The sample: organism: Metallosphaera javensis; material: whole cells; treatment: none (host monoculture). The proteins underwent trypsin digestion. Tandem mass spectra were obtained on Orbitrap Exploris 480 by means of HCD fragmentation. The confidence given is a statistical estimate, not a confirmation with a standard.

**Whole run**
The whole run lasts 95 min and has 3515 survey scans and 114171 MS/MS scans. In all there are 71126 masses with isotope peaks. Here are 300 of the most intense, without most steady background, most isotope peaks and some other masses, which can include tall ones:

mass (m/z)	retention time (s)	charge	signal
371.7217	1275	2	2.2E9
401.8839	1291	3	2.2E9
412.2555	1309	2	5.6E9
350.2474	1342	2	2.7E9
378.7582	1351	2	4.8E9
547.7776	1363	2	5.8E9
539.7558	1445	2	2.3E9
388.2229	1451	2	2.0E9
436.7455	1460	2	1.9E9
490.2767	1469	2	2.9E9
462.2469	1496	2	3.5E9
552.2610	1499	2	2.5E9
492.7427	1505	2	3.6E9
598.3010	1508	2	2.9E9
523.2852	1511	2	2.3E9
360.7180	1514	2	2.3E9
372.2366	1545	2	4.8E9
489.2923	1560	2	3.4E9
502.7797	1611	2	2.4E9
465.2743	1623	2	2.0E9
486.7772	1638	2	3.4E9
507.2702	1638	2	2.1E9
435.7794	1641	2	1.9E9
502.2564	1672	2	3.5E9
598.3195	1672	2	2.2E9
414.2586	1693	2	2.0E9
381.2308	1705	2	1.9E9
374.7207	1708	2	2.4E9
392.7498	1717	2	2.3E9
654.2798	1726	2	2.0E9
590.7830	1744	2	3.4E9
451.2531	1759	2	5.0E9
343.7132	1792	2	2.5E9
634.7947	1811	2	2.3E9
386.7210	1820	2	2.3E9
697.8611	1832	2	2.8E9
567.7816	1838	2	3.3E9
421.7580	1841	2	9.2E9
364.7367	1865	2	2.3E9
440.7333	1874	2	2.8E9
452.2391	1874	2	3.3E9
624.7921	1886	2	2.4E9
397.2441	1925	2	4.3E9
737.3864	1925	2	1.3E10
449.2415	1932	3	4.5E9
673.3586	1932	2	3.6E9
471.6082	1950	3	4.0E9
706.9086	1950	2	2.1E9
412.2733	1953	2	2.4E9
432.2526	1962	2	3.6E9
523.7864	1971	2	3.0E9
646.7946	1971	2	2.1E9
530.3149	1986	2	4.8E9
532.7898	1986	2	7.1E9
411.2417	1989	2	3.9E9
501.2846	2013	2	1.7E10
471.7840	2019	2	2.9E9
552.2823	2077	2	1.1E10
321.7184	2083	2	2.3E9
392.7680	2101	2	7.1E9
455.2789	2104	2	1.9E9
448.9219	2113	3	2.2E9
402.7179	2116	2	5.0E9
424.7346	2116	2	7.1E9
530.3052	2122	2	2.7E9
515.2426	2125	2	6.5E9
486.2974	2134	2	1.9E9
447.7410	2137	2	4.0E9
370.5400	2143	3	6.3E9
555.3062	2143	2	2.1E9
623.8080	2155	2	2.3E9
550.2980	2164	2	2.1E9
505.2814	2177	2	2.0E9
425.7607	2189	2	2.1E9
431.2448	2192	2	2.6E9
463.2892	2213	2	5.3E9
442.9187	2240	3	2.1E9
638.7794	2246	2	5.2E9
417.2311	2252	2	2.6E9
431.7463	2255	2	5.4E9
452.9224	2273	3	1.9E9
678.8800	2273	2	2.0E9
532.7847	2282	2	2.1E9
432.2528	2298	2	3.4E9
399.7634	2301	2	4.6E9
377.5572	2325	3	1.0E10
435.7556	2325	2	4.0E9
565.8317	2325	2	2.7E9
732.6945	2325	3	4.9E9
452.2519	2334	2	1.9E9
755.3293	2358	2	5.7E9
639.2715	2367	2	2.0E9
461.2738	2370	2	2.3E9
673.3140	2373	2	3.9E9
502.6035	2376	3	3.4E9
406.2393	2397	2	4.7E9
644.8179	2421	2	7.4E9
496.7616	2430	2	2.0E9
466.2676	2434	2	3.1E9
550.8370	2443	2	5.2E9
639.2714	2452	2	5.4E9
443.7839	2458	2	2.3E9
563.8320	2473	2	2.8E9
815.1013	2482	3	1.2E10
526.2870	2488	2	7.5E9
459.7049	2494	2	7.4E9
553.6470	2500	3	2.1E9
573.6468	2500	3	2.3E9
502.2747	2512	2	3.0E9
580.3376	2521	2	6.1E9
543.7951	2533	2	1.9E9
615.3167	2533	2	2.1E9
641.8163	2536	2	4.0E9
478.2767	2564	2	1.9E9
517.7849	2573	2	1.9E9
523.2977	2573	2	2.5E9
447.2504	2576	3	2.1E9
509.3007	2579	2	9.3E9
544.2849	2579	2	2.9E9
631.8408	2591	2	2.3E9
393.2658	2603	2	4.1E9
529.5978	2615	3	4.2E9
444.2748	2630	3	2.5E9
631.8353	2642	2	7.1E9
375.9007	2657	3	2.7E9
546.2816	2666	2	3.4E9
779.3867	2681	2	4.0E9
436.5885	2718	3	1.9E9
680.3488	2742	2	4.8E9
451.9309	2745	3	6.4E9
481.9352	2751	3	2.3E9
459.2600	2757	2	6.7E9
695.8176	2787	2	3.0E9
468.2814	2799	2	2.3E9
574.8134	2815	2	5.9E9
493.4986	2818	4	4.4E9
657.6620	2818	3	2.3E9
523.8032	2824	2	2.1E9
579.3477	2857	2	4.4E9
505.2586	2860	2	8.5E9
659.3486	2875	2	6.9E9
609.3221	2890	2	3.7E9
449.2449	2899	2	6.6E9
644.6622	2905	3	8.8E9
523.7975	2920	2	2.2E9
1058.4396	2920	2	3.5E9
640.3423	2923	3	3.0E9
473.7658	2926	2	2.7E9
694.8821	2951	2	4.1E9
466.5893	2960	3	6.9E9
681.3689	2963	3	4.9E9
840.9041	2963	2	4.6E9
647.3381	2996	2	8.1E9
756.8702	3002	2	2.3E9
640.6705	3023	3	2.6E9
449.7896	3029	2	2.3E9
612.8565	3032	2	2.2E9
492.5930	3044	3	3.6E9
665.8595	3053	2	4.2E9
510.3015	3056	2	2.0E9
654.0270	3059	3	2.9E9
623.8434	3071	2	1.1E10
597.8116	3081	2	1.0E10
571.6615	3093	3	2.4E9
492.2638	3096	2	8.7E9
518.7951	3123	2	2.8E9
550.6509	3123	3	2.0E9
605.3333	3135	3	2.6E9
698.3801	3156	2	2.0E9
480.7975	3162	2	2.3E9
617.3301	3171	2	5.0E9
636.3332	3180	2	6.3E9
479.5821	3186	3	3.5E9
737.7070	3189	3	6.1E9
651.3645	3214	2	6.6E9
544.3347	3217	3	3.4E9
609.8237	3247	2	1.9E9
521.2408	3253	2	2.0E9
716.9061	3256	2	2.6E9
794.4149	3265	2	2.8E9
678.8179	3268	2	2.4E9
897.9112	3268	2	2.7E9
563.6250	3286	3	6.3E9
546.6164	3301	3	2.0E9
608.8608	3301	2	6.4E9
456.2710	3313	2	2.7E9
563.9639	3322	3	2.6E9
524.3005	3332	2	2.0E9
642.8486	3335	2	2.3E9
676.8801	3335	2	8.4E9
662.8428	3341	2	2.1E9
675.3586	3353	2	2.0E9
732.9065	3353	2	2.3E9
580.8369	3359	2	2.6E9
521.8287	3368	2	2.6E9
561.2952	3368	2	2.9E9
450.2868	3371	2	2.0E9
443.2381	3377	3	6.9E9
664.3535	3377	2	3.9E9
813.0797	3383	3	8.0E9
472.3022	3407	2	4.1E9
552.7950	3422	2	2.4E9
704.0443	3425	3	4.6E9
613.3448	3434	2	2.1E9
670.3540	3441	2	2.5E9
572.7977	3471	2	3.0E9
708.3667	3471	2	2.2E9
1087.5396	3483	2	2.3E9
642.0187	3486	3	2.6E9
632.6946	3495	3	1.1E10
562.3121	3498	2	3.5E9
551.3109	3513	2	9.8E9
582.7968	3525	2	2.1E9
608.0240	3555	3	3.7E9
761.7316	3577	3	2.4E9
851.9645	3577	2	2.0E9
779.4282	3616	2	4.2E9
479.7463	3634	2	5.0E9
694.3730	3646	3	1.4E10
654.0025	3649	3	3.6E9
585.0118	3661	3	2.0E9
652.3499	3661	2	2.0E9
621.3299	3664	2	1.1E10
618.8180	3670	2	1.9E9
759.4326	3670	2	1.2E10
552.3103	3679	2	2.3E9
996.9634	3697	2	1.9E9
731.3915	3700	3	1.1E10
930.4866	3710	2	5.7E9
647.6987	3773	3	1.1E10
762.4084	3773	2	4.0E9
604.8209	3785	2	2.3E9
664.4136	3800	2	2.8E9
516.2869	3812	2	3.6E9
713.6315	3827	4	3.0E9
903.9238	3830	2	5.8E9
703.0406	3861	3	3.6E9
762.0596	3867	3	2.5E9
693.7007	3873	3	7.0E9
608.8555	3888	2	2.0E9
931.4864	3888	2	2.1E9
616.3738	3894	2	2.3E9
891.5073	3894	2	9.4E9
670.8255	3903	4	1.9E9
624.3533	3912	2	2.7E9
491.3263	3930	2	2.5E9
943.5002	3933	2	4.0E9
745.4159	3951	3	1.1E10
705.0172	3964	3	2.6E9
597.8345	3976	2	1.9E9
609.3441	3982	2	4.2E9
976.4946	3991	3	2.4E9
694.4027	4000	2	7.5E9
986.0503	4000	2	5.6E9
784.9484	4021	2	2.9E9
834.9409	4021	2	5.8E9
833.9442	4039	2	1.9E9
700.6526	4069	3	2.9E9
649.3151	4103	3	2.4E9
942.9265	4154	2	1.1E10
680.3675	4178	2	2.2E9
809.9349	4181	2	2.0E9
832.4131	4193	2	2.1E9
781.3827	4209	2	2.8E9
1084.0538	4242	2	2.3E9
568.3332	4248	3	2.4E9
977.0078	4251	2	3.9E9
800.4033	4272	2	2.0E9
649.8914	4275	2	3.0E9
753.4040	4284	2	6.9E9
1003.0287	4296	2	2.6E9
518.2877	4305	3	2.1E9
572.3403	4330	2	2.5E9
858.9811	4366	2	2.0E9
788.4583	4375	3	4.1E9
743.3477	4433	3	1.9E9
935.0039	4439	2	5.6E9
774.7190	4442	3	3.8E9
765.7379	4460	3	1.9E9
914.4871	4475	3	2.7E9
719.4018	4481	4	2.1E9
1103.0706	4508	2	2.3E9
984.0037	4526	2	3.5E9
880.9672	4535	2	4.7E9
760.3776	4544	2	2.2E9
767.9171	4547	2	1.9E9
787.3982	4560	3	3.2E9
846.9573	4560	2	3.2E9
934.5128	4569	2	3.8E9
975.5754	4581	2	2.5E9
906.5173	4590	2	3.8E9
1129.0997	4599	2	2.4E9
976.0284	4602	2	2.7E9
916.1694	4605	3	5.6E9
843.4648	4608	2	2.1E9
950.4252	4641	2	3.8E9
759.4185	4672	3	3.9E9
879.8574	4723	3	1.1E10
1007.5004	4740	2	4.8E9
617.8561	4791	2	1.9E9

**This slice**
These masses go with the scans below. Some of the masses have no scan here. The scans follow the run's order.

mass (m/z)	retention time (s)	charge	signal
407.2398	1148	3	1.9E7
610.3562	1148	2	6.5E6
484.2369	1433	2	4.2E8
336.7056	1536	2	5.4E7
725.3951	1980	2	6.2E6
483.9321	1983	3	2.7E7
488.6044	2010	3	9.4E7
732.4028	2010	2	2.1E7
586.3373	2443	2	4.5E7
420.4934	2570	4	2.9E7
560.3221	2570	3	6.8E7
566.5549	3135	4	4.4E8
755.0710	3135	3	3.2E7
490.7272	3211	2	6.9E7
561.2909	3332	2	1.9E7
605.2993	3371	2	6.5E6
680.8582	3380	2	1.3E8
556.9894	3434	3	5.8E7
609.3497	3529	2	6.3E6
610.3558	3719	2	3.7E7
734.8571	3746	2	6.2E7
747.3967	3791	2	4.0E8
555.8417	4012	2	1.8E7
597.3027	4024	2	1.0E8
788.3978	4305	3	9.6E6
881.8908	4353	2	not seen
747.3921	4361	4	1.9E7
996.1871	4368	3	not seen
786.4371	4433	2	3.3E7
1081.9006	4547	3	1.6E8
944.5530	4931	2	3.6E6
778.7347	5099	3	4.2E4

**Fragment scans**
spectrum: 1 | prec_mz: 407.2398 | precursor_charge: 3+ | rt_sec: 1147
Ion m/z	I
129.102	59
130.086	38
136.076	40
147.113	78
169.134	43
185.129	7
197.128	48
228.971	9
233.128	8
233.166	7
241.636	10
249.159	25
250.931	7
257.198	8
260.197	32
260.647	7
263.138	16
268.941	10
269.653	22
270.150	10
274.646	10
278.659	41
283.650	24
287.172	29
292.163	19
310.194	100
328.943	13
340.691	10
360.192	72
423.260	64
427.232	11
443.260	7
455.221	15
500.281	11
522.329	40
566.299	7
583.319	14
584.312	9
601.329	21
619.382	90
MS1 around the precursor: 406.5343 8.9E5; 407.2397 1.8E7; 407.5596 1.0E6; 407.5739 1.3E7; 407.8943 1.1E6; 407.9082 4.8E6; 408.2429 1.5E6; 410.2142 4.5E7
Candidates, best first:
#1 KKADGTPVYIK (99%)
Assigned peaks: b2++ (129.102), y1-NH3 (130.086), imm. Y (136.076), y1 (147.113), int(PV-CO) (169.134), int(PV) (197.128), b2 (257.198), y2 (260.197), int(VY) (263.138), b6-H2O++ (292.163), y5++ (310.194), b7-H2O++ (340.691), int(PVY) (360.192), y3 (423.260), b4 (443.260), b5 (500.281), y4 (522.329), b6-H2O (583.319), b6 (601.329), y5 (619.382)

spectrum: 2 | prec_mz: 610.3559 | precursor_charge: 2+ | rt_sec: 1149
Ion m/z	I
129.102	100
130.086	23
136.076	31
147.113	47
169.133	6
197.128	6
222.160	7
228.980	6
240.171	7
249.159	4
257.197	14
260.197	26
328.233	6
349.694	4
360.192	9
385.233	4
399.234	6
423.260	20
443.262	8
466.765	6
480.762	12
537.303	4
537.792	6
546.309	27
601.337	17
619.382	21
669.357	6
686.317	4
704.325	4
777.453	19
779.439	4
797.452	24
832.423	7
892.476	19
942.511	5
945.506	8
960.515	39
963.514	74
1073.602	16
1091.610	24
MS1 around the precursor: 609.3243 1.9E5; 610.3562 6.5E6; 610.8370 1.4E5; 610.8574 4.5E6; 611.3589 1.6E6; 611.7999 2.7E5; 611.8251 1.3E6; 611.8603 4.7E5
The same neutral mass as scan 1, at another charge and at about the same time. Shared peaks include that scan's b2, b4, b6, y1, y2, y3 and y5.
Candidates, best first:
#1 KKADGTPVYIK (99%)
Assigned peaks: y1-H2O (129.102), y1-NH3 (130.086), imm. Y (136.076), y1 (147.113), int(PV-CO) (169.133), int(PV) (197.128), b2-NH3 (240.171), b2 (257.197), y2 (260.197), b3 (328.233), b7++ (349.694), int(PVY) (360.192), b8++ (399.234), y3 (423.260), b4 (443.262), b9++ (480.762), b10++ (537.303), y10-NH3++ (537.792), y10++ (546.309), b6 (601.337), y5 (619.382), y7 (777.453), b8-H2O (779.439), b8 (797.452), y8 (892.476), b9-H2O (942.511), y9-H2O (945.506), b9 (960.515), y9 (963.514), b10 (1073.602), y10 (1091.610)

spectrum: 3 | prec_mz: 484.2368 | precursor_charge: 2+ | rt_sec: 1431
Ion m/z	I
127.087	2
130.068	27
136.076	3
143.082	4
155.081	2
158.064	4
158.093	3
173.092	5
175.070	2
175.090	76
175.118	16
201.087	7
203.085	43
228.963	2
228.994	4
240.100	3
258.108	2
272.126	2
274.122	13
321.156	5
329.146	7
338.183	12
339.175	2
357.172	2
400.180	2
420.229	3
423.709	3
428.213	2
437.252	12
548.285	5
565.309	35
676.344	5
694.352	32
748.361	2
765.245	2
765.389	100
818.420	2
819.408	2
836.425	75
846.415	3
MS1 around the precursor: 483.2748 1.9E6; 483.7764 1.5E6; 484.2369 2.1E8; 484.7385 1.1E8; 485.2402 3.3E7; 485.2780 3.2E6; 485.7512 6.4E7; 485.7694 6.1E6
Candidates, best first: no peptide assigned

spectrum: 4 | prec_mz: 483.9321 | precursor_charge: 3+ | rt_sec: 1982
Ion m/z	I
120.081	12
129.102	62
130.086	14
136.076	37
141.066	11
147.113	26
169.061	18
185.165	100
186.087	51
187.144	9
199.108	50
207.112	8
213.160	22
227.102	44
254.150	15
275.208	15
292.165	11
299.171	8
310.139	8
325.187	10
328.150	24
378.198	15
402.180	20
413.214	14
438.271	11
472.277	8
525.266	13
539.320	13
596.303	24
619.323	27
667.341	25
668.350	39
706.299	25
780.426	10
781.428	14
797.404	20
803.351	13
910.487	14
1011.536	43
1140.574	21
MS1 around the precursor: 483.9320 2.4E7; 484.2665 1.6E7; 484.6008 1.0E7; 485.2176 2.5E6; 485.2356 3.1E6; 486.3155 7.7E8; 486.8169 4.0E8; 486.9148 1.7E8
Candidates, best first:
#1 VLPETLEETYKK (99%)
Assigned peaks: y1-H2O (129.102), y1-NH3 (130.086), imm. Y (136.076), y1 (147.113), a2 (185.165), int(PE-CO) (199.108), b2 (213.160), int(PE) (227.102), y2 (275.208), int(YK) (292.165), int(PET-H2O) (310.139), int(PET) (328.150), y10+++ (413.214), y3 (438.271), y4 (539.320), y10++ (619.323), y6 (797.404), y7 (910.487), y8 (1011.536), y9 (1140.574)

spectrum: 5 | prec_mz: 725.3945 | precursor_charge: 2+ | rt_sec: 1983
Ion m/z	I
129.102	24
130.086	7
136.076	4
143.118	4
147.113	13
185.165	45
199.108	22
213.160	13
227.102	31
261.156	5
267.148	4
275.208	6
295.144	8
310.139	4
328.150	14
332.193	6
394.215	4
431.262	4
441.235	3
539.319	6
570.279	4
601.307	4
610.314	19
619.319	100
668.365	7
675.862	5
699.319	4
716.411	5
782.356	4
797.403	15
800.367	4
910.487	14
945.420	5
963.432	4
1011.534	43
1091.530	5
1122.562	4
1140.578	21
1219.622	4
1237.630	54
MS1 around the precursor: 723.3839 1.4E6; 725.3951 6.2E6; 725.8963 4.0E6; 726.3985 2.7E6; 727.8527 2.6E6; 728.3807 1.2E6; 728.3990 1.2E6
Same neutral mass as scan 4, in a different charge state and at about the same time. Recurring here: that scan's y1, y2, y4, y6, y7, y8, y9 and y10++.
Candidates, best first:
#1 VLPETLEETYKK (99%)
Assigned peaks: y1-H2O (129.102), y1-NH3 (130.086), imm. Y (136.076), y1 (147.113), a2 (185.165), int(PE-CO) (199.108), b2 (213.160), int(PE) (227.102), y2 (275.208), int(PET-H2O) (310.139), int(PET) (328.150), int(LPET) (441.235), y4 (539.319), int(PETLE) (570.279), y10-H2O++ (610.314), y10++ (619.319), y5 (668.365), y11++ (675.862), int(PETLEE) (699.319), y6 (797.403), y7 (910.487), y8 (1011.534), y9-H2O (1122.562), y9 (1140.578), y10-H2O (1219.622), y10 (1237.630)

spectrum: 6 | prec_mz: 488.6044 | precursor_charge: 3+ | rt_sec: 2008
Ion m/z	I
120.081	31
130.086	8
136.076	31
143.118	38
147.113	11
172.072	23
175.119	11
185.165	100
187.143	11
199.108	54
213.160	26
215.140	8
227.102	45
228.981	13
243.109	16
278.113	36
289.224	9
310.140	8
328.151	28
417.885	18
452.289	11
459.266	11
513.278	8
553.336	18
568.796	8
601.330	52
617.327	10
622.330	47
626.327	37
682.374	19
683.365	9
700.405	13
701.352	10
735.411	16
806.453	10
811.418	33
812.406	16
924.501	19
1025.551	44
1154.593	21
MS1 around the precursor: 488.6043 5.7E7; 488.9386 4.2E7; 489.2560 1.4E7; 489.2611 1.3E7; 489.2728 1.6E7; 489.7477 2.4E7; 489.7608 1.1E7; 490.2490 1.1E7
Compared with scan 4, the neutral mass is about 14.02 Da heavier. Recurring here: that scan's b2 and y1. Moved by the same mass: that scan's y2 to 289.224, y3 to 452.289, y4 to 553.336, y6 to 811.418, y7 to 924.501.
Candidates, best first:
#1 VLPETLEETYK[Methyl]K (85%)
Assigned peaks: y1-NH3 (130.086), imm. Y (136.076), y1 (147.113), a2 (185.165), int(TL-CO) (187.143), int(PE-CO) (199.108), b2 (213.160), int(TL) (215.140), int(PE) (227.102), y2 (289.224), int(PET-H2O) (310.140), int(PET) (328.151), y10+++ (417.885), y3 (452.289), y8++ (513.278), y4 (553.336), y9-H2O++ (568.796), y10-H2O++ (617.327), y10++ (626.327), y5 (682.374), y6 (811.418), y7 (924.501), y8 (1025.551), y9 (1154.593)

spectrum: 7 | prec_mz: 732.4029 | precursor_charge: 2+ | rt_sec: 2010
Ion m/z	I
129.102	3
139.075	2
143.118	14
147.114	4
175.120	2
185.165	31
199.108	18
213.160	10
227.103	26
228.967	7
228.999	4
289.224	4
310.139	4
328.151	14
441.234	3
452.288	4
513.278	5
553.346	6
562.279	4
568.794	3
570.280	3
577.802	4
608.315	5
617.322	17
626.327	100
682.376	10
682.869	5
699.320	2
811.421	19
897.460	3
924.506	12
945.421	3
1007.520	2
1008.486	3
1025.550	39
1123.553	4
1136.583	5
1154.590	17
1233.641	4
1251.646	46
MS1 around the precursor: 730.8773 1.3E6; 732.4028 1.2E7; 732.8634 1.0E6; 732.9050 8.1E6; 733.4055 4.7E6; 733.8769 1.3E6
The same neutral mass as scan 6, at another charge and at about the same time. Shared peaks include scan 6's y3, y5, y6, y7, y8, y8++, y9 and y10++.
Candidates, best first:
#1 VLPETLEETYK[Methyl]K (90%)
Assigned peaks: y1-H2O (129.102), y1 (147.114), a2 (185.165), int(PE-CO) (199.108), b2 (213.160), int(PE) (227.103), y2 (289.224), int(PET-H2O) (310.139), int(PET) (328.151), int(LPET) (441.234), y3 (452.288), y8++ (513.278), y9-H2O++ (568.794), int(PETLE) (570.280), y9++ (577.802), y10-H2O++ (617.322), y10++ (626.327), y5 (682.376), y11++ (682.869), int(PETLEE) (699.320), y6 (811.421), y7 (924.506), y8 (1025.550), y9-H2O (1136.583), y9 (1154.590), y10-H2O (1233.641), y10 (1251.646)

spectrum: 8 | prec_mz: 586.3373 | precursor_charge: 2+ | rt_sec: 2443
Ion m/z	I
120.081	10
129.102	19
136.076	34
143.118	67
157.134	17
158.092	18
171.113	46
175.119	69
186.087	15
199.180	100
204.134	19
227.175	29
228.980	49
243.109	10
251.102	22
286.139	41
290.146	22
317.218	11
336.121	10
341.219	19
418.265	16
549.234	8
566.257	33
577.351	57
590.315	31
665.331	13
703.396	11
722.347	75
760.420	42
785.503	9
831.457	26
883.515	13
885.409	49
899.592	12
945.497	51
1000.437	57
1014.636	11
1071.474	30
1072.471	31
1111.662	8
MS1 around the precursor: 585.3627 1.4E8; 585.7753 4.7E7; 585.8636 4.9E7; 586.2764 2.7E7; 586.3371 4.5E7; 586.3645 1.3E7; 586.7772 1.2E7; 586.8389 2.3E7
Candidates, best first:
#1 LINAGIGDTIGK (99%)
Assigned peaks: y1-H2O (129.102), a2 (199.180), y2 (204.134), b2 (227.175), int(NAG) (243.109), y3 (317.218), b3 (341.219), y4 (418.265), y6 (590.315), y7 (703.396), y8 (760.420), y9 (831.457), y10 (945.497)
Probable co-eluting peptide: VADYGVFEDR [z=2] - b2 (171.113), y1 (175.119), b3 (286.139), y2 (290.146), y4 (566.257), y6 (722.347), y7 (885.409), y8 (1000.437), y9 (1071.474)

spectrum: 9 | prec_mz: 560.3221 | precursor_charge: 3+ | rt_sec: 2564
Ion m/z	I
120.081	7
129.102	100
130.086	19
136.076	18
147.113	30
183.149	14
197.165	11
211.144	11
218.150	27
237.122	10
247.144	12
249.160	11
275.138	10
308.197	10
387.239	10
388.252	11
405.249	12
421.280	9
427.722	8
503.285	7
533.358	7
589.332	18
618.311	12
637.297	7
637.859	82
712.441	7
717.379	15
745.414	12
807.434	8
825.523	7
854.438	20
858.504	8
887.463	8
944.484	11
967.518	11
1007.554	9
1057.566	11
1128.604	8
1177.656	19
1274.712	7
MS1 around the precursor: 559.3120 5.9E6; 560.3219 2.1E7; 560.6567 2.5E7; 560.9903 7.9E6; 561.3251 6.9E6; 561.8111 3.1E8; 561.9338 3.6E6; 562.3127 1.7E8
Candidates, best first: no peptide assigned

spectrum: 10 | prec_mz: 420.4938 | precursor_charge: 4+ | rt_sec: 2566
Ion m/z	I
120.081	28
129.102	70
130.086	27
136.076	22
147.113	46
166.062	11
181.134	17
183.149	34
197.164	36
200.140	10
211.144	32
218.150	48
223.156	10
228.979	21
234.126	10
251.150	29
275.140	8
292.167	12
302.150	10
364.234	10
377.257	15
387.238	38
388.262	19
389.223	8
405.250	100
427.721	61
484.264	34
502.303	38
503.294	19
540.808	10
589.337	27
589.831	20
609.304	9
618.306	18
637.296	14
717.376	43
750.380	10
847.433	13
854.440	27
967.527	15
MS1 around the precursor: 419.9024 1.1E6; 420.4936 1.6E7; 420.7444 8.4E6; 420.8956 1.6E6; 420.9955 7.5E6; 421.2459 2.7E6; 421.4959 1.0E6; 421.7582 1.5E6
Candidates, best first: not identified

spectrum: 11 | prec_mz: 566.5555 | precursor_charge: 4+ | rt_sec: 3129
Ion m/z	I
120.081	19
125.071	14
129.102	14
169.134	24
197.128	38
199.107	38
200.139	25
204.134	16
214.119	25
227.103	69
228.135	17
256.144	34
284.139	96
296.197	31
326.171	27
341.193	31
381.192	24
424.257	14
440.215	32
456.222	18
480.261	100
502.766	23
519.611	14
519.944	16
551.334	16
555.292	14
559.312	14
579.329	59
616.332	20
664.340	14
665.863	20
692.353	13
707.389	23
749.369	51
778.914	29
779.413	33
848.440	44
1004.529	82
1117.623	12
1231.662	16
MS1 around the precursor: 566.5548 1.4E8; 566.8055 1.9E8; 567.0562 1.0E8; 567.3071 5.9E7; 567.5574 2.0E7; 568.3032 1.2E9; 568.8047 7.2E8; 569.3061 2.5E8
Candidates, best first:
#1 PWPVVQPEVNIGVVGHVDHGK (99%)
Assigned peaks: y1-H2O (129.102), int(PV-CO) (169.134), int(PV) (197.128), int(PE-CO) (199.107), int(VQ-CO) (200.139), y2 (204.134), int(VN) (214.119), int(PE) (227.103), int(VQ) (228.135), a2 (256.144), b2 (284.139), int(PVV) (296.197), int(PEV) (326.171), y3 (341.193), b3 (381.192), int(PVVQ) (424.257), int(PEVN) (440.215), y4 (456.222), b4 (480.261), y10++ (502.766), y15+++ (519.611), y15+++ isotope (519.944), a5 (551.334), y5 (555.292), y11++ (559.312), b5 (579.329), y12++ (616.332), y13++ (665.863), y6 (692.353), b6 (707.389), y7 (749.369), y15++ (778.914), y15++ isotope (779.413), y8 (848.440), y10 (1004.529), y11 (1117.623), y12 (1231.662)

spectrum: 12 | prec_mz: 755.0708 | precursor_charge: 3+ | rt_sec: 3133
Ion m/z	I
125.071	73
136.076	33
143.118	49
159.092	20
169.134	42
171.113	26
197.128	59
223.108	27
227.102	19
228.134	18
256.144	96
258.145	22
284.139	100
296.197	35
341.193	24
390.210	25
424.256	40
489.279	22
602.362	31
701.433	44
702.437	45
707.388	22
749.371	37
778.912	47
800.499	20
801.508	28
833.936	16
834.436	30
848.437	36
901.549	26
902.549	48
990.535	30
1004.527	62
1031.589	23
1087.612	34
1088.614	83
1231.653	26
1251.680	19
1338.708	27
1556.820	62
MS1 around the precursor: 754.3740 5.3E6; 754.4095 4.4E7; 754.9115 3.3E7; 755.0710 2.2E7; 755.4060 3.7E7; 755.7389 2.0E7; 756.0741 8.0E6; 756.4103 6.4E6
Same neutral mass as scan 11, at another charge and at about the same time. The peaks in common include that scan's b2, b6, y3, y7, y8, y10, y12 and y15++.
Candidates, best first:
#1 PWPVVQPEVNIGVVGHVDHGK (90%)
Assigned peaks: imm. W (159.092), a2 (256.144), b2 (284.139), int(PVV) (296.197), y3 (341.193), int(PVVQ) (424.256), b6 (707.388), y7 (749.371), y15++ (778.912), y16-H2O++ (833.936), y16-NH3++ (834.436), y8 (848.437), y19++ (990.535), y10 (1004.527), y12 (1231.653), y15 (1556.820)

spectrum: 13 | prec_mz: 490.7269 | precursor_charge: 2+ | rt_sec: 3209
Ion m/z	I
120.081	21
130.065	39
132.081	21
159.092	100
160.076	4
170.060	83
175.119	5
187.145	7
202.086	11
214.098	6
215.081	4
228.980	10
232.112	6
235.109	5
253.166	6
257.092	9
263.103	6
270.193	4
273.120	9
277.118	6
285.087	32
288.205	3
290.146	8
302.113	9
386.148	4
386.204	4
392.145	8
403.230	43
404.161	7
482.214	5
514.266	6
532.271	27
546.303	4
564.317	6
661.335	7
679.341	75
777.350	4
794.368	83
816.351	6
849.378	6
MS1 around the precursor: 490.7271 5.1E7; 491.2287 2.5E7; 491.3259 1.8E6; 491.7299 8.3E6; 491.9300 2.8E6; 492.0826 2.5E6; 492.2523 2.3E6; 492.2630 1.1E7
Candidates, best first:
#1 WDFEIRD (99%)
Assigned peaks: imm. F (120.081), imm. W (159.092), int(DF-CO) (235.109), int(DF) (263.103), int(IR) (270.193), y2-NH3 (273.120), int(FE) (277.118), y2 (290.146), b2 (302.113), y3-NH3 (386.204), int(DFE) (392.145), y3 (403.230), precursor-NH3++ (482.214), y4-H2O (514.266), y4 (532.271), int(FEIR) (546.303), y5-H2O (661.335), y5 (679.341), y6 (794.368)

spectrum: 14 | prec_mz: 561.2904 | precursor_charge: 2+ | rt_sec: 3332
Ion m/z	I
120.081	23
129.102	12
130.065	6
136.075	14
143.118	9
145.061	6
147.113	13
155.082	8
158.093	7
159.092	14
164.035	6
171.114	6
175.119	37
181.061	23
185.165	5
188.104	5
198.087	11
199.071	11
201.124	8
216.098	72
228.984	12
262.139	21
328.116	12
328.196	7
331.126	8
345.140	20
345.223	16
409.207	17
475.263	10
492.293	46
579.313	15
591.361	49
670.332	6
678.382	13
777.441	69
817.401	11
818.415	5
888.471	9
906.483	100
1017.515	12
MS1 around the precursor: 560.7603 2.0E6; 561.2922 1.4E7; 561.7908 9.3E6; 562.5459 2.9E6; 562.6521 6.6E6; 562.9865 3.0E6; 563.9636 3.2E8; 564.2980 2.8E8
Candidates, best first:
#1 SQEWVFGLR (99%)
Assigned peaks: imm. F (120.081), int(GL-CO) (143.118), y1-NH3 (158.093), imm. W (159.092), int(GL) (171.114), y1 (175.119), a2 (188.104), b2-H2O (198.087), b2-NH3 (199.071), b2 (216.098), b3-NH3 (328.116), y3-NH3 (328.196), b3 (345.140), y3 (345.223), y4-NH3 (475.263), y4 (492.293), y5 (591.361), y6 (777.441), y7-H2O (888.471), y7 (906.483), y8-NH3 (1017.515)
Probable co-eluting peptide: GSADLVGIFDK [z=2] - b2 (145.061), y1 (147.113), y2 (262.139), b4 (331.126), y3 (409.207), y5 (579.313), y6 (678.382)

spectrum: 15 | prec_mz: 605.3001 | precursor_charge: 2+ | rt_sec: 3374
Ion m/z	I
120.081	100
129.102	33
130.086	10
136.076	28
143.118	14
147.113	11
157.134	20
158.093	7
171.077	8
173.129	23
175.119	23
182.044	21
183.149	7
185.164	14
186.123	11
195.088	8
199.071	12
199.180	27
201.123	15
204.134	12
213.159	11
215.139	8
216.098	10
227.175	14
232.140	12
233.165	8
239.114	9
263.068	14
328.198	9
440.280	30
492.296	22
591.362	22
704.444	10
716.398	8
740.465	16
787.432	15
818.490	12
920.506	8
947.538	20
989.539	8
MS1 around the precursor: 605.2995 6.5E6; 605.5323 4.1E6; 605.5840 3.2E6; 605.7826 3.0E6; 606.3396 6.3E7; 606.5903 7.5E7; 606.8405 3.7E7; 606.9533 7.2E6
Candidates, best first:
#1 DM[Oxidation]ENLVFLGR (99%)
Assigned peaks: imm. F (120.081), y1-NH3 (158.093), y1 (175.119), b2-CH4SO (199.071), y2 (232.140), b2 (263.068), y3-NH3 (328.198), y4 (492.296), y5 (591.362), y6 (704.444), y7 (818.490), y8 (947.538)

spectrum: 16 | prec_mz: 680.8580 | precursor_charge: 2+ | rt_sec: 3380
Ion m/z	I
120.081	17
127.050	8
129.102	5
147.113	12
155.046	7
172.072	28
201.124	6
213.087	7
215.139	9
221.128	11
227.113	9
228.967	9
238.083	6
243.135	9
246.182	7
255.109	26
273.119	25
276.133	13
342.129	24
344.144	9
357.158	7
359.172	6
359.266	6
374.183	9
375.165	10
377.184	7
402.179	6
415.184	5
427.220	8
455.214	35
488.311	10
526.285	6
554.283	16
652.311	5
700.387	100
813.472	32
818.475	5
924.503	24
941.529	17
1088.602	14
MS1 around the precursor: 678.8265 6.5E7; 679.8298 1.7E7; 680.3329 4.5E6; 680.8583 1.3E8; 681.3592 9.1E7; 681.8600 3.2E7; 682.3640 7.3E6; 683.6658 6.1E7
Candidates, best first:
#1 GNTFQIPDELVK (99%)
Assigned peaks: imm. F (120.081), y1-H2O (129.102), y1 (147.113), b2-NH3 (155.046), b2 (172.072), int(PD) (213.087), int(EL-CO) (215.139), int(EL) (243.135), y2 (246.182), b3-H2O (255.109), b3 (273.119), int(FQ) (276.133), int(PDE) (342.129), int(TFQ-H2O) (359.172), y3 (359.266), int(TFQ) (377.184), b4-H2O (402.179), int(IPDE) (455.214), y4 (488.311), int(PDELV) (554.283), y6 (700.387), y7 (813.472), y8-NH3 (924.503), y8 (941.529), y9 (1088.602)

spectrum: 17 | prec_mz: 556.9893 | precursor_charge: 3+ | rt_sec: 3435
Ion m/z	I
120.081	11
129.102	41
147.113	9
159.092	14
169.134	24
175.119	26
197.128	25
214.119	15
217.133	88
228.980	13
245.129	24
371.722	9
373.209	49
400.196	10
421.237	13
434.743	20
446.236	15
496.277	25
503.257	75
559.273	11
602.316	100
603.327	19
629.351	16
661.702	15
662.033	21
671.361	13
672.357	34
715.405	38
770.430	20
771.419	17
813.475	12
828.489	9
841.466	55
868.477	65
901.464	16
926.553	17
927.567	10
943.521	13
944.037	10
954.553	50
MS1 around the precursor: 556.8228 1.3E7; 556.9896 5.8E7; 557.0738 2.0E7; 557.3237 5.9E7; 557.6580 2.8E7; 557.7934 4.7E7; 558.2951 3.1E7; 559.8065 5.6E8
Candidates, best first:
#1 GGVRPFGVALIVGGVDR (99%)
Assigned peaks: imm. F (120.081), y1 (175.119), b3 (214.119), int(PF-CO) (217.133), int(PF) (245.129), b9++ (421.237), y4 (446.236), y5 (503.257), b7 (671.361), y7 (715.405), b8 (770.430), a9 (813.475), y8 (828.489), b9 (841.466), a10 (926.553), b10 (954.553)

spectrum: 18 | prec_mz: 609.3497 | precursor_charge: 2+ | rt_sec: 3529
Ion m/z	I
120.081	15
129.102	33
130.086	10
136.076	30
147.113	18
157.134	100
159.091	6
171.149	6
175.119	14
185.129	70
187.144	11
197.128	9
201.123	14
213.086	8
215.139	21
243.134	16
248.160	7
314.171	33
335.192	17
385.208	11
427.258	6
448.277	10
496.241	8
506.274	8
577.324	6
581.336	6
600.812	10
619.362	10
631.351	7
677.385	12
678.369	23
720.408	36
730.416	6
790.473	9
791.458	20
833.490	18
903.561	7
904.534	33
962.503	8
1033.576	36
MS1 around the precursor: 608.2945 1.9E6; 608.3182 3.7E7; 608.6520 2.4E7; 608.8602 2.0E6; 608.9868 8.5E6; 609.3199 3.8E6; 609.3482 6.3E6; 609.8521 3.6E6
Candidates, best first:
#1 ALEAITIMVTR (99%)
Assigned peaks: a2 (157.134), y1 (175.119), b2 (185.129), int(IT-CO) (187.144), int(IT-H2O) (197.128), int(VT) (201.123), int(IT) (215.139), int(LE) (243.134), b3 (314.171), b4 (385.208), int(LEAI) (427.258), y4 (506.274), b6-H2O (581.336), y5 (619.362), y6 (720.408), y7 (833.490), y8 (904.534), y9 (1033.576)

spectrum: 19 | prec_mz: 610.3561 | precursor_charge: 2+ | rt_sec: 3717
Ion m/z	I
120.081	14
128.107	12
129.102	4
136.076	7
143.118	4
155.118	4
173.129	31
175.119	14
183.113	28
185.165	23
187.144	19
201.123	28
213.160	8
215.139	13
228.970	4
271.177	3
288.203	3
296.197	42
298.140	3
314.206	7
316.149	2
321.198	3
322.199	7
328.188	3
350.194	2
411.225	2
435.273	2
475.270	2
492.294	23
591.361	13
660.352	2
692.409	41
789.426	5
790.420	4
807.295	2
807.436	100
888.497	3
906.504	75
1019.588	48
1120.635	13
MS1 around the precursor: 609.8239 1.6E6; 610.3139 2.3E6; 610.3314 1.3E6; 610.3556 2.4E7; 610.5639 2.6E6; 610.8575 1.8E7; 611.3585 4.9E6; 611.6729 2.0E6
Candidates, best first:
#1 VTLVDTVGFIR (99%)
Assigned peaks: imm. F (120.081), a2 (173.129), y1 (175.119), b2-H2O (183.113), int(LV-CO) (185.165), int(TL-CO) (187.144), b2 (201.123), int(LV) (213.160), int(TL) (215.139), y2-NH3 (271.177), y2 (288.203), b3-H2O (296.197), int(VDT-H2O) (298.140), b3 (314.206), int(VDT) (316.149), int(LVD) (328.188), y3 (435.273), y4-NH3 (475.270), y4 (492.294), y5 (591.361), y6 (692.409), y7-H2O (789.426), y7 (807.436), y8-H2O (888.497), y8 (906.504), y9 (1019.588), y10 (1120.635)

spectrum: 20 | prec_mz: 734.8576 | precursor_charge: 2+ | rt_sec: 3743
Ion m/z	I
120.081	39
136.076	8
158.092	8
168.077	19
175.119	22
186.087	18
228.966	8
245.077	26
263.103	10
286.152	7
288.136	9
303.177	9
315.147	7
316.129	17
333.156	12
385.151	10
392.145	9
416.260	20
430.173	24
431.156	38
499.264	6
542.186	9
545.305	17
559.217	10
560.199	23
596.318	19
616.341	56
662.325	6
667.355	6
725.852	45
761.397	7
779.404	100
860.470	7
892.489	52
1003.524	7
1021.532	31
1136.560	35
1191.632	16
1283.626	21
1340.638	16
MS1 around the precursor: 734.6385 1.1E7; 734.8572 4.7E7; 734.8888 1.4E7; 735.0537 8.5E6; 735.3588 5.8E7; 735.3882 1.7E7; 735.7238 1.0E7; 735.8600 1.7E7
Candidates, best first:
#1 QGFDELYAELQR (99%)
Assigned peaks: imm. F (120.081), imm. Y (136.076), a2 (158.092), b2-H2O (168.077), y1 (175.119), b2 (186.087), int(DE) (245.077), int(FD) (263.103), y2-NH3 (286.152), y2 (303.177), b3-H2O (315.147), b3-NH3 (316.129), b3 (333.156), int(FDE) (392.145), y3 (416.260), b4-H2O (430.173), b4-NH3 (431.156), y4 (545.305), b5-H2O (559.217), b5-NH3 (560.199), y5 (616.341), precursor-H2O++ (725.852), y6-H2O (761.397), y6 (779.404), y7 (892.489), y8-H2O (1003.524), y8 (1021.532), y9 (1136.560), y10 (1283.626), y11 (1340.638)

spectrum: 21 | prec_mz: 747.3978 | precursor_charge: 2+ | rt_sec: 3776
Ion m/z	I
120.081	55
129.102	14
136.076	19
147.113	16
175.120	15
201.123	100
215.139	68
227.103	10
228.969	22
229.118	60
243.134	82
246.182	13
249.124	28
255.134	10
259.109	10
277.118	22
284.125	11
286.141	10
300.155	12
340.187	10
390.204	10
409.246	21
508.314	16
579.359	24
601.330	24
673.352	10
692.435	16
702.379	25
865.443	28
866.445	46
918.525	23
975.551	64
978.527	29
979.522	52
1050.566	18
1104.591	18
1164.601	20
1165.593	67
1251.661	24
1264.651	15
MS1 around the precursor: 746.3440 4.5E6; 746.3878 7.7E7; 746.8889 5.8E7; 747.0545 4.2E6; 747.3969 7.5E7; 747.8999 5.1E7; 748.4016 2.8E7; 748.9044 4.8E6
Candidates, best first:
#1 IEFEGPEIAVYVK (99%)
Assigned peaks: imm. F (120.081), y1-H2O (129.102), imm. Y (136.076), y1 (147.113), a2 (215.139), int(PE) (227.103), b2 (243.134), y2 (246.182), int(EF-CO) (249.124), int(EF-H2O) (259.109), int(EF) (277.118), int(EGP) (284.125), int(PEI) (340.187), b3 (390.204), y3 (409.246), y4 (508.314), y5 (579.359), int(PEIAVY) (673.352), y6 (692.435), y8 (918.525), y9 (975.551), y10 (1104.591), y11 (1251.661)

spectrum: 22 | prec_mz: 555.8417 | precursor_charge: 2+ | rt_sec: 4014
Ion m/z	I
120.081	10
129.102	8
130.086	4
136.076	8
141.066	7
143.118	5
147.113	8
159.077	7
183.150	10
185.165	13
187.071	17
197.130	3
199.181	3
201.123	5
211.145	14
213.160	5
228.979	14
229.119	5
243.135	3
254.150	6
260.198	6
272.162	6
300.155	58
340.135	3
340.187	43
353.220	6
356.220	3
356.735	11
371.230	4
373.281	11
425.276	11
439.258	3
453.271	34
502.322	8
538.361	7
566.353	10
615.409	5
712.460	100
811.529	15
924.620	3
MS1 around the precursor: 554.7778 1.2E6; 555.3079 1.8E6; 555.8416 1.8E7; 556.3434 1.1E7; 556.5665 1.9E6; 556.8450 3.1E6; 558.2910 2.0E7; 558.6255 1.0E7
Candidates, best first:
#1 ADLVPLEILK (99%)
Assigned peaks: y1-H2O (129.102), y1-NH3 (130.086), y1 (147.113), a2 (159.077), int(PL-CO) (183.150), int(LV-CO) (185.165), b2 (187.071), int(VP) (197.130), int(DL-CO) (201.123), int(PL) (211.145), int(LV) (213.160), int(DL) (229.119), int(LE) (243.135), y2 (260.198), a3 (272.162), b3 (300.155), int(PLE) (340.187), int(LEI) (356.220), y6++ (356.735), y3 (373.281), int(VPLE) (439.258), int(PLEI) (453.271), y4 (502.322), int(PLEIL) (566.353), y5 (615.409), y6 (712.460), y7 (811.529), y8 (924.620)

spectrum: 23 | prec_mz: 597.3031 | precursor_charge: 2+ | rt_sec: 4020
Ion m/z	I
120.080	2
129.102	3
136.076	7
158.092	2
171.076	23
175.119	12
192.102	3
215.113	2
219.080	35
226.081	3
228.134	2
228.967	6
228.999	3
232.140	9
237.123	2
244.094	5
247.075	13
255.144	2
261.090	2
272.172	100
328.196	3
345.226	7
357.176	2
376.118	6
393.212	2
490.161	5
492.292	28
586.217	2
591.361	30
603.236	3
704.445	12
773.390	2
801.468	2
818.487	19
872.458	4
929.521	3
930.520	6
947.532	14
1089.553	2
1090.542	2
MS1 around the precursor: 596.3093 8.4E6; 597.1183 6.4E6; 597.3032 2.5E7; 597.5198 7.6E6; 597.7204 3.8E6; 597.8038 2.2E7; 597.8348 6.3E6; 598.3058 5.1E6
Compared with scan 15, the neutral mass is about 15.99 Da lighter. The peaks in common include scan 15's y1, y2, y4, y5, y6, y7 and y8. Shifted by that mass: scan 15's b2 to 247.075.
Candidates, best first:
#1 DMENLVFLGR (99%)
Assigned peaks: imm. F (120.080), y1-NH3 (158.092), y1 (175.119), y2-NH3 (215.113), a2 (219.080), int(EN-H2O) (226.081), int(NL) (228.134), y2 (232.140), int(EN) (244.094), b2 (247.075), int(ME) (261.090), y3-NH3 (328.196), y3 (345.226), int(ENL) (357.176), b3 (376.118), b4 (490.161), y4 (492.292), b5-NH3 (586.217), y5 (591.361), y6 (704.445), y7-NH3 (801.468), y7 (818.487), y8-H2O (929.521), y8 (947.532)

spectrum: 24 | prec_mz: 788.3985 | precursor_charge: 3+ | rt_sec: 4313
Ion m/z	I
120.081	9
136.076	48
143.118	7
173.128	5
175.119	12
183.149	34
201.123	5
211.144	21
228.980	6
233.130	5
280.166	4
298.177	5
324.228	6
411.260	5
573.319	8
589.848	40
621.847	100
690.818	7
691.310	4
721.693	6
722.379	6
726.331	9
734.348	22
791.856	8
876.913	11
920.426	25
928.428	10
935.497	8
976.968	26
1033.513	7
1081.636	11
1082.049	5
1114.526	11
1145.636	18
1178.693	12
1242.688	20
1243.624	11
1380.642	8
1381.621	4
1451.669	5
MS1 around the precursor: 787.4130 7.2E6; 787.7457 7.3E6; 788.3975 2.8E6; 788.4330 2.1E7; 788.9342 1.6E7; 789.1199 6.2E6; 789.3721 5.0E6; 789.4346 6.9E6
Candidates, best first:
#1 LSPILSGIMAHESVGHPFEADR (99%)
Assigned peaks: imm. F (120.081), a2 (173.128), y1 (175.119), b2 (201.123), b3-H2O (280.166), b3 (298.177), int(PIL) (324.228), b4 (411.260), y12++ (690.818), y20+++ (721.693), y13++ (726.331), y6 (734.348), y14++ (791.856), y16++ (876.913), y17++ (920.426), y8 (928.428), y18++ (976.968), y19++ (1033.513), y20++ (1082.049), y10 (1114.526), y12 (1380.642), y13 (1451.669)

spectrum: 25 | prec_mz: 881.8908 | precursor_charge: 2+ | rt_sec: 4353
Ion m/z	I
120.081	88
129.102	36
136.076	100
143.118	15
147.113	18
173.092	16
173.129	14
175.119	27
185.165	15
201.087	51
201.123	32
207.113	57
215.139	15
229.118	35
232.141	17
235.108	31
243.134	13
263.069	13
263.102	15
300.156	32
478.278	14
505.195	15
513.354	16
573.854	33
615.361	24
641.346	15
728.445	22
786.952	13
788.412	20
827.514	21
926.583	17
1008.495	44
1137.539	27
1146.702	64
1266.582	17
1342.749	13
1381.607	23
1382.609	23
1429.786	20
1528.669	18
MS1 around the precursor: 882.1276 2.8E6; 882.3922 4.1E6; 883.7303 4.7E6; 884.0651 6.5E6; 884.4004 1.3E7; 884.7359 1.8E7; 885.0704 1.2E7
Candidates, best first:
#1 AYFDEEGYFYFVGR (99%)
Assigned peaks: imm. F (120.081), imm. Y (136.076), y1 (175.119), a2 (207.113), y2 (232.141), b2 (235.108), int(FD) (263.102), y4 (478.278), y5 (641.346), y6 (788.412), y8 (1008.495), y9 (1137.539), y10 (1266.582), y11 (1381.607), y11 isotope (1382.609), y12 (1528.669)

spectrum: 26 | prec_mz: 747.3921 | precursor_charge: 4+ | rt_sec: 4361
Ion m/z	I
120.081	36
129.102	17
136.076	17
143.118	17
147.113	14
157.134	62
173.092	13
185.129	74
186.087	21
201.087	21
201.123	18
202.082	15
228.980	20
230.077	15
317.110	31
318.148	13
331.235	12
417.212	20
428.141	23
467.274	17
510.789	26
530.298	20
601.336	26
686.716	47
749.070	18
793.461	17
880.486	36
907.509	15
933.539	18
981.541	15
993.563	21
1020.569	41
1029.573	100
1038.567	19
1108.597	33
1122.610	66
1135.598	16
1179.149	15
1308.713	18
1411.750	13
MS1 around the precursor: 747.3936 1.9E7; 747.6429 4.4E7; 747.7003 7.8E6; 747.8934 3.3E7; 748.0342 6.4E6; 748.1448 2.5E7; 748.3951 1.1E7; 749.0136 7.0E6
Candidates, best first:
#1 IAESNDLGEPFFLK[Methyl]YLDSPASK[Methyl]EFLK (30%)
#2 IAESNDLGEPFFLK[Methyl]YLDSPASKE[Methyl]FLK (10%)
Assigned peaks, taking the likeliest candidate: imm. F (120.081), y1-H2O (129.102), imm. Y (136.076), y1 (147.113), a2 (157.134), int(AE-CO) (173.092), b2 (185.129), int(AE) (201.087), int(SN) (202.082), int(ND) (230.077), int(SND) (317.110), y8++ (467.274), y9++ (510.789), y17+++ (686.716), y15++ (907.509), y8 (933.539), y9 (1020.569), y17++ (1029.573), y19++ (1122.610), y10 (1135.598), y20++ (1179.149), y12 (1411.750)

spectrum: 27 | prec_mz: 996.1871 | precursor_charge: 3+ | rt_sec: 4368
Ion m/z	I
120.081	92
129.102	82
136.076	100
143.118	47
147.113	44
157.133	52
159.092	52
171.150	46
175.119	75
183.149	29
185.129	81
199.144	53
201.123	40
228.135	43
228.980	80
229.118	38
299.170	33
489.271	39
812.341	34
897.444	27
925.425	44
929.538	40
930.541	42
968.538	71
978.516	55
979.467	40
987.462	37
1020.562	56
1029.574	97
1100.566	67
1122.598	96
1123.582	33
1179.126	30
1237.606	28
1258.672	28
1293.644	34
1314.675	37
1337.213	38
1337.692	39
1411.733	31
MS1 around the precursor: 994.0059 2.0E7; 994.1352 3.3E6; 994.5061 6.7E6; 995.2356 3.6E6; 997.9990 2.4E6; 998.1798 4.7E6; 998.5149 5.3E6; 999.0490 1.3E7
Candidates, best first:
#1 IAESNDLGEPFFLK[Methyl]YLDSPASK[Methyl]EFLK (25%)
#2 IAESNDLGEPFFLK[Methyl]YLDSPASKE[Methyl]FLK (10%)
Assigned peaks, taking the likeliest candidate: imm. F (120.081), y1-H2O (129.102), imm. Y (136.076), y1 (147.113), a2 (157.133), b2 (185.129), y9 (1020.562), y17++ (1029.574), y19++ (1122.598), y20++ (1179.126), y23++ (1337.213), y12 (1411.733)

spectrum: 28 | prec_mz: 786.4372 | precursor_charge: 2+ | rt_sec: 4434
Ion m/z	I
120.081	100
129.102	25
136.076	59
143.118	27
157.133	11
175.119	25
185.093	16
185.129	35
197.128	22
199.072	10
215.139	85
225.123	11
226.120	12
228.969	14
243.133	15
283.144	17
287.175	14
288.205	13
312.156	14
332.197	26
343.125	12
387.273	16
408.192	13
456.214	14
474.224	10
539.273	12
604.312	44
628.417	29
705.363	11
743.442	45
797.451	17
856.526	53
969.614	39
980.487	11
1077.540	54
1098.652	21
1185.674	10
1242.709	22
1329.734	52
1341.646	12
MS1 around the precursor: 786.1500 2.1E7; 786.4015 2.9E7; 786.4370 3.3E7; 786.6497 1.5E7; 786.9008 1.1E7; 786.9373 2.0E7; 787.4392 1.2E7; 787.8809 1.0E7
Candidates, best first:
#1 EISGSELLDQIVLR (99%)
Assigned peaks: y1 (175.119), a2 (215.139), b2-H2O (225.123), b2 (243.133), y2 (288.205), b3-H2O (312.156), y3 (387.273), b5-H2O (456.214), b5 (474.224), y5 (628.417), y6 (743.442), y7 (856.526), y8 (969.614), y9 (1098.652), y10 (1185.674), y11 (1242.709), y12 (1329.734)

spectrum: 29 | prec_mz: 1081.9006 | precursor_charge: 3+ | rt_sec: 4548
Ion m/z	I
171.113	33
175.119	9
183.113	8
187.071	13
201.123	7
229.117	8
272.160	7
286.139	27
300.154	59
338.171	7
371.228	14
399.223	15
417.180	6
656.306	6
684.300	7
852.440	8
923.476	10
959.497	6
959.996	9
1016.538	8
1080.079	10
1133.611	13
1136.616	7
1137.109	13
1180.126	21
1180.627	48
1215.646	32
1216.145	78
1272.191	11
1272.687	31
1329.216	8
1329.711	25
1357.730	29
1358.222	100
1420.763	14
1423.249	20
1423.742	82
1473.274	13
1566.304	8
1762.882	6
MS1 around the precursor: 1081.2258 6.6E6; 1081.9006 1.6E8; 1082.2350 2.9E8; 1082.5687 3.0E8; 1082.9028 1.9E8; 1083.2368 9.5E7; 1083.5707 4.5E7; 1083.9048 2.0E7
Candidates, best first:
#1 IGEVMGNLASIQLRPEDLSSPIAFQMAISR (99%)
Assigned peaks: b2 (171.113), y1 (175.119), a3 (272.160), int(GEV) (286.139), b3 (300.154), a4 (371.228), b4 (399.223), int(GEVM) (417.180), b7-NH3 (684.300), y7 (852.440), y8 (923.476), y17++ (959.497), b18-H2O++ (959.996), y19++ (1080.079), y10 (1133.611), y20++ (1136.616), y20++ isotope (1137.109), y21++ (1180.126), y21++ isotope (1180.627), y22++ (1215.646), y22++ isotope (1216.145), y23++ (1272.191), y23++ isotope (1272.687), y24++ (1329.216), y24++ isotope (1329.711), y25++ (1357.730), y13 (1420.763), y26++ (1423.249)

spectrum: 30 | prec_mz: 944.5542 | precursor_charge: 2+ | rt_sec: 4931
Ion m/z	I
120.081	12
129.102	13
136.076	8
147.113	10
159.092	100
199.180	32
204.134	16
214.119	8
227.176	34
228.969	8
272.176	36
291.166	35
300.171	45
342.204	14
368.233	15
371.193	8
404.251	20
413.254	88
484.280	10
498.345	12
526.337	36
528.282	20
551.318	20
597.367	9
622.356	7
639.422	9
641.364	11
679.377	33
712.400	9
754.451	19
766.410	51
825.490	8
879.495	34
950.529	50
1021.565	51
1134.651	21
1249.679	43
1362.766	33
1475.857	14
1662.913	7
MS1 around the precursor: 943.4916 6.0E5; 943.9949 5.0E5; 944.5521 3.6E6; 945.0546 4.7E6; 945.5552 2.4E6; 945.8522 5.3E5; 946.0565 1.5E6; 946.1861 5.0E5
Candidates, best first:
#1 IIWLLDLAALSGAFLSGK (99%)
Assigned peaks: imm. F (120.081), y1-H2O (129.102), y1 (147.113), imm. W (159.092), a2 (199.180), y2 (204.134), b2 (227.176), int(IW-CO) (272.176), y3 (291.166), int(IW) (300.171), int(LLD) (342.204), int(DLAA) (371.193), y4 (404.251), b3 (413.254), a4 (498.345), b4 (526.337), int(WLLD) (528.282), y5 (551.318), y6 (622.356), b5 (639.422), y7 (679.377), b6 (754.451), y8 (766.410), y9 (879.495), y10 (950.529), y11 (1021.565), y12 (1134.651), y13 (1249.679), y14 (1362.766), y15 (1475.857)

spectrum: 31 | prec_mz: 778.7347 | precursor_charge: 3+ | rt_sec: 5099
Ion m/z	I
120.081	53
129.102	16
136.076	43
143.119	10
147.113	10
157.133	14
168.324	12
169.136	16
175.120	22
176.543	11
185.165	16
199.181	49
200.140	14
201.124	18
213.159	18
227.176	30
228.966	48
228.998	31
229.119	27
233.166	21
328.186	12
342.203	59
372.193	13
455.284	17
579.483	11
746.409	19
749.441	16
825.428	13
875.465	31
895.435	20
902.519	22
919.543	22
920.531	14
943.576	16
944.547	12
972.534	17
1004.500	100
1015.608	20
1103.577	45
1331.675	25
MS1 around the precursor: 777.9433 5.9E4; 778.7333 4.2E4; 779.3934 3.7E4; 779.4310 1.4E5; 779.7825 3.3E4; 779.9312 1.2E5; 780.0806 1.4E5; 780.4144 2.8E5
Candidates, best first: unidentified

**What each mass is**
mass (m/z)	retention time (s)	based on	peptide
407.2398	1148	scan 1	KKADGTPVYIK
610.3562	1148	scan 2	KKADGTPVYIK
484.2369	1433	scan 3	unlabelled
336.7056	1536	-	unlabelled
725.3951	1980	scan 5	VLPETLEETYKK
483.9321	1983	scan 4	VLPETLEETYKK
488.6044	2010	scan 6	VLPETLEETYK[Methyl]K
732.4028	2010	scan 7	VLPETLEETYK[Methyl]K
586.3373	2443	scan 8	LINAGIGDTIGK
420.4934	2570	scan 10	unlabelled
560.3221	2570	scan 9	unlabelled
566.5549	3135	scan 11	PWPVVQPEVNIGVVGHVDHGK
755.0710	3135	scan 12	PWPVVQPEVNIGVVGHVDHGK
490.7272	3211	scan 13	WDFEIRD
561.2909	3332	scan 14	SQEWVFGLR
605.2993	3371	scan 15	DM[Oxidation]ENLVFLGR
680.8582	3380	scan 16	GNTFQIPDELVK
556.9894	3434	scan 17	GGVRPFGVALIVGGVDR
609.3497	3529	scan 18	ALEAITIMVTR
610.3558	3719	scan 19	VTLVDTVGFIR
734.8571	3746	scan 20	QGFDELYAELQR
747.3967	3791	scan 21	IEFEGPEIAVYVK
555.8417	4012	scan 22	ADLVPLEILK
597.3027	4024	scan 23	DMENLVFLGR
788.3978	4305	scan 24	LSPILSGIMAHESVGHPFEADR
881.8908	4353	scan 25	AYFDEEGYFYFVGR
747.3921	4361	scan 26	IAESNDLGEPFFLK[Methyl]YLDSPASK[Methyl]EFLK (only a guess)
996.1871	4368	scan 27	IAESNDLGEPFFLK[Methyl]YLDSPASK[Methyl]EFLK (only a guess)
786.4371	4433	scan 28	EISGSELLDQIVLR
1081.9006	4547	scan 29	IGEVMGNLASIQLRPEDLSSPIAFQMAISR
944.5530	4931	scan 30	IIWLLDLAALSGAFLSGK
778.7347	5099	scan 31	unlabelled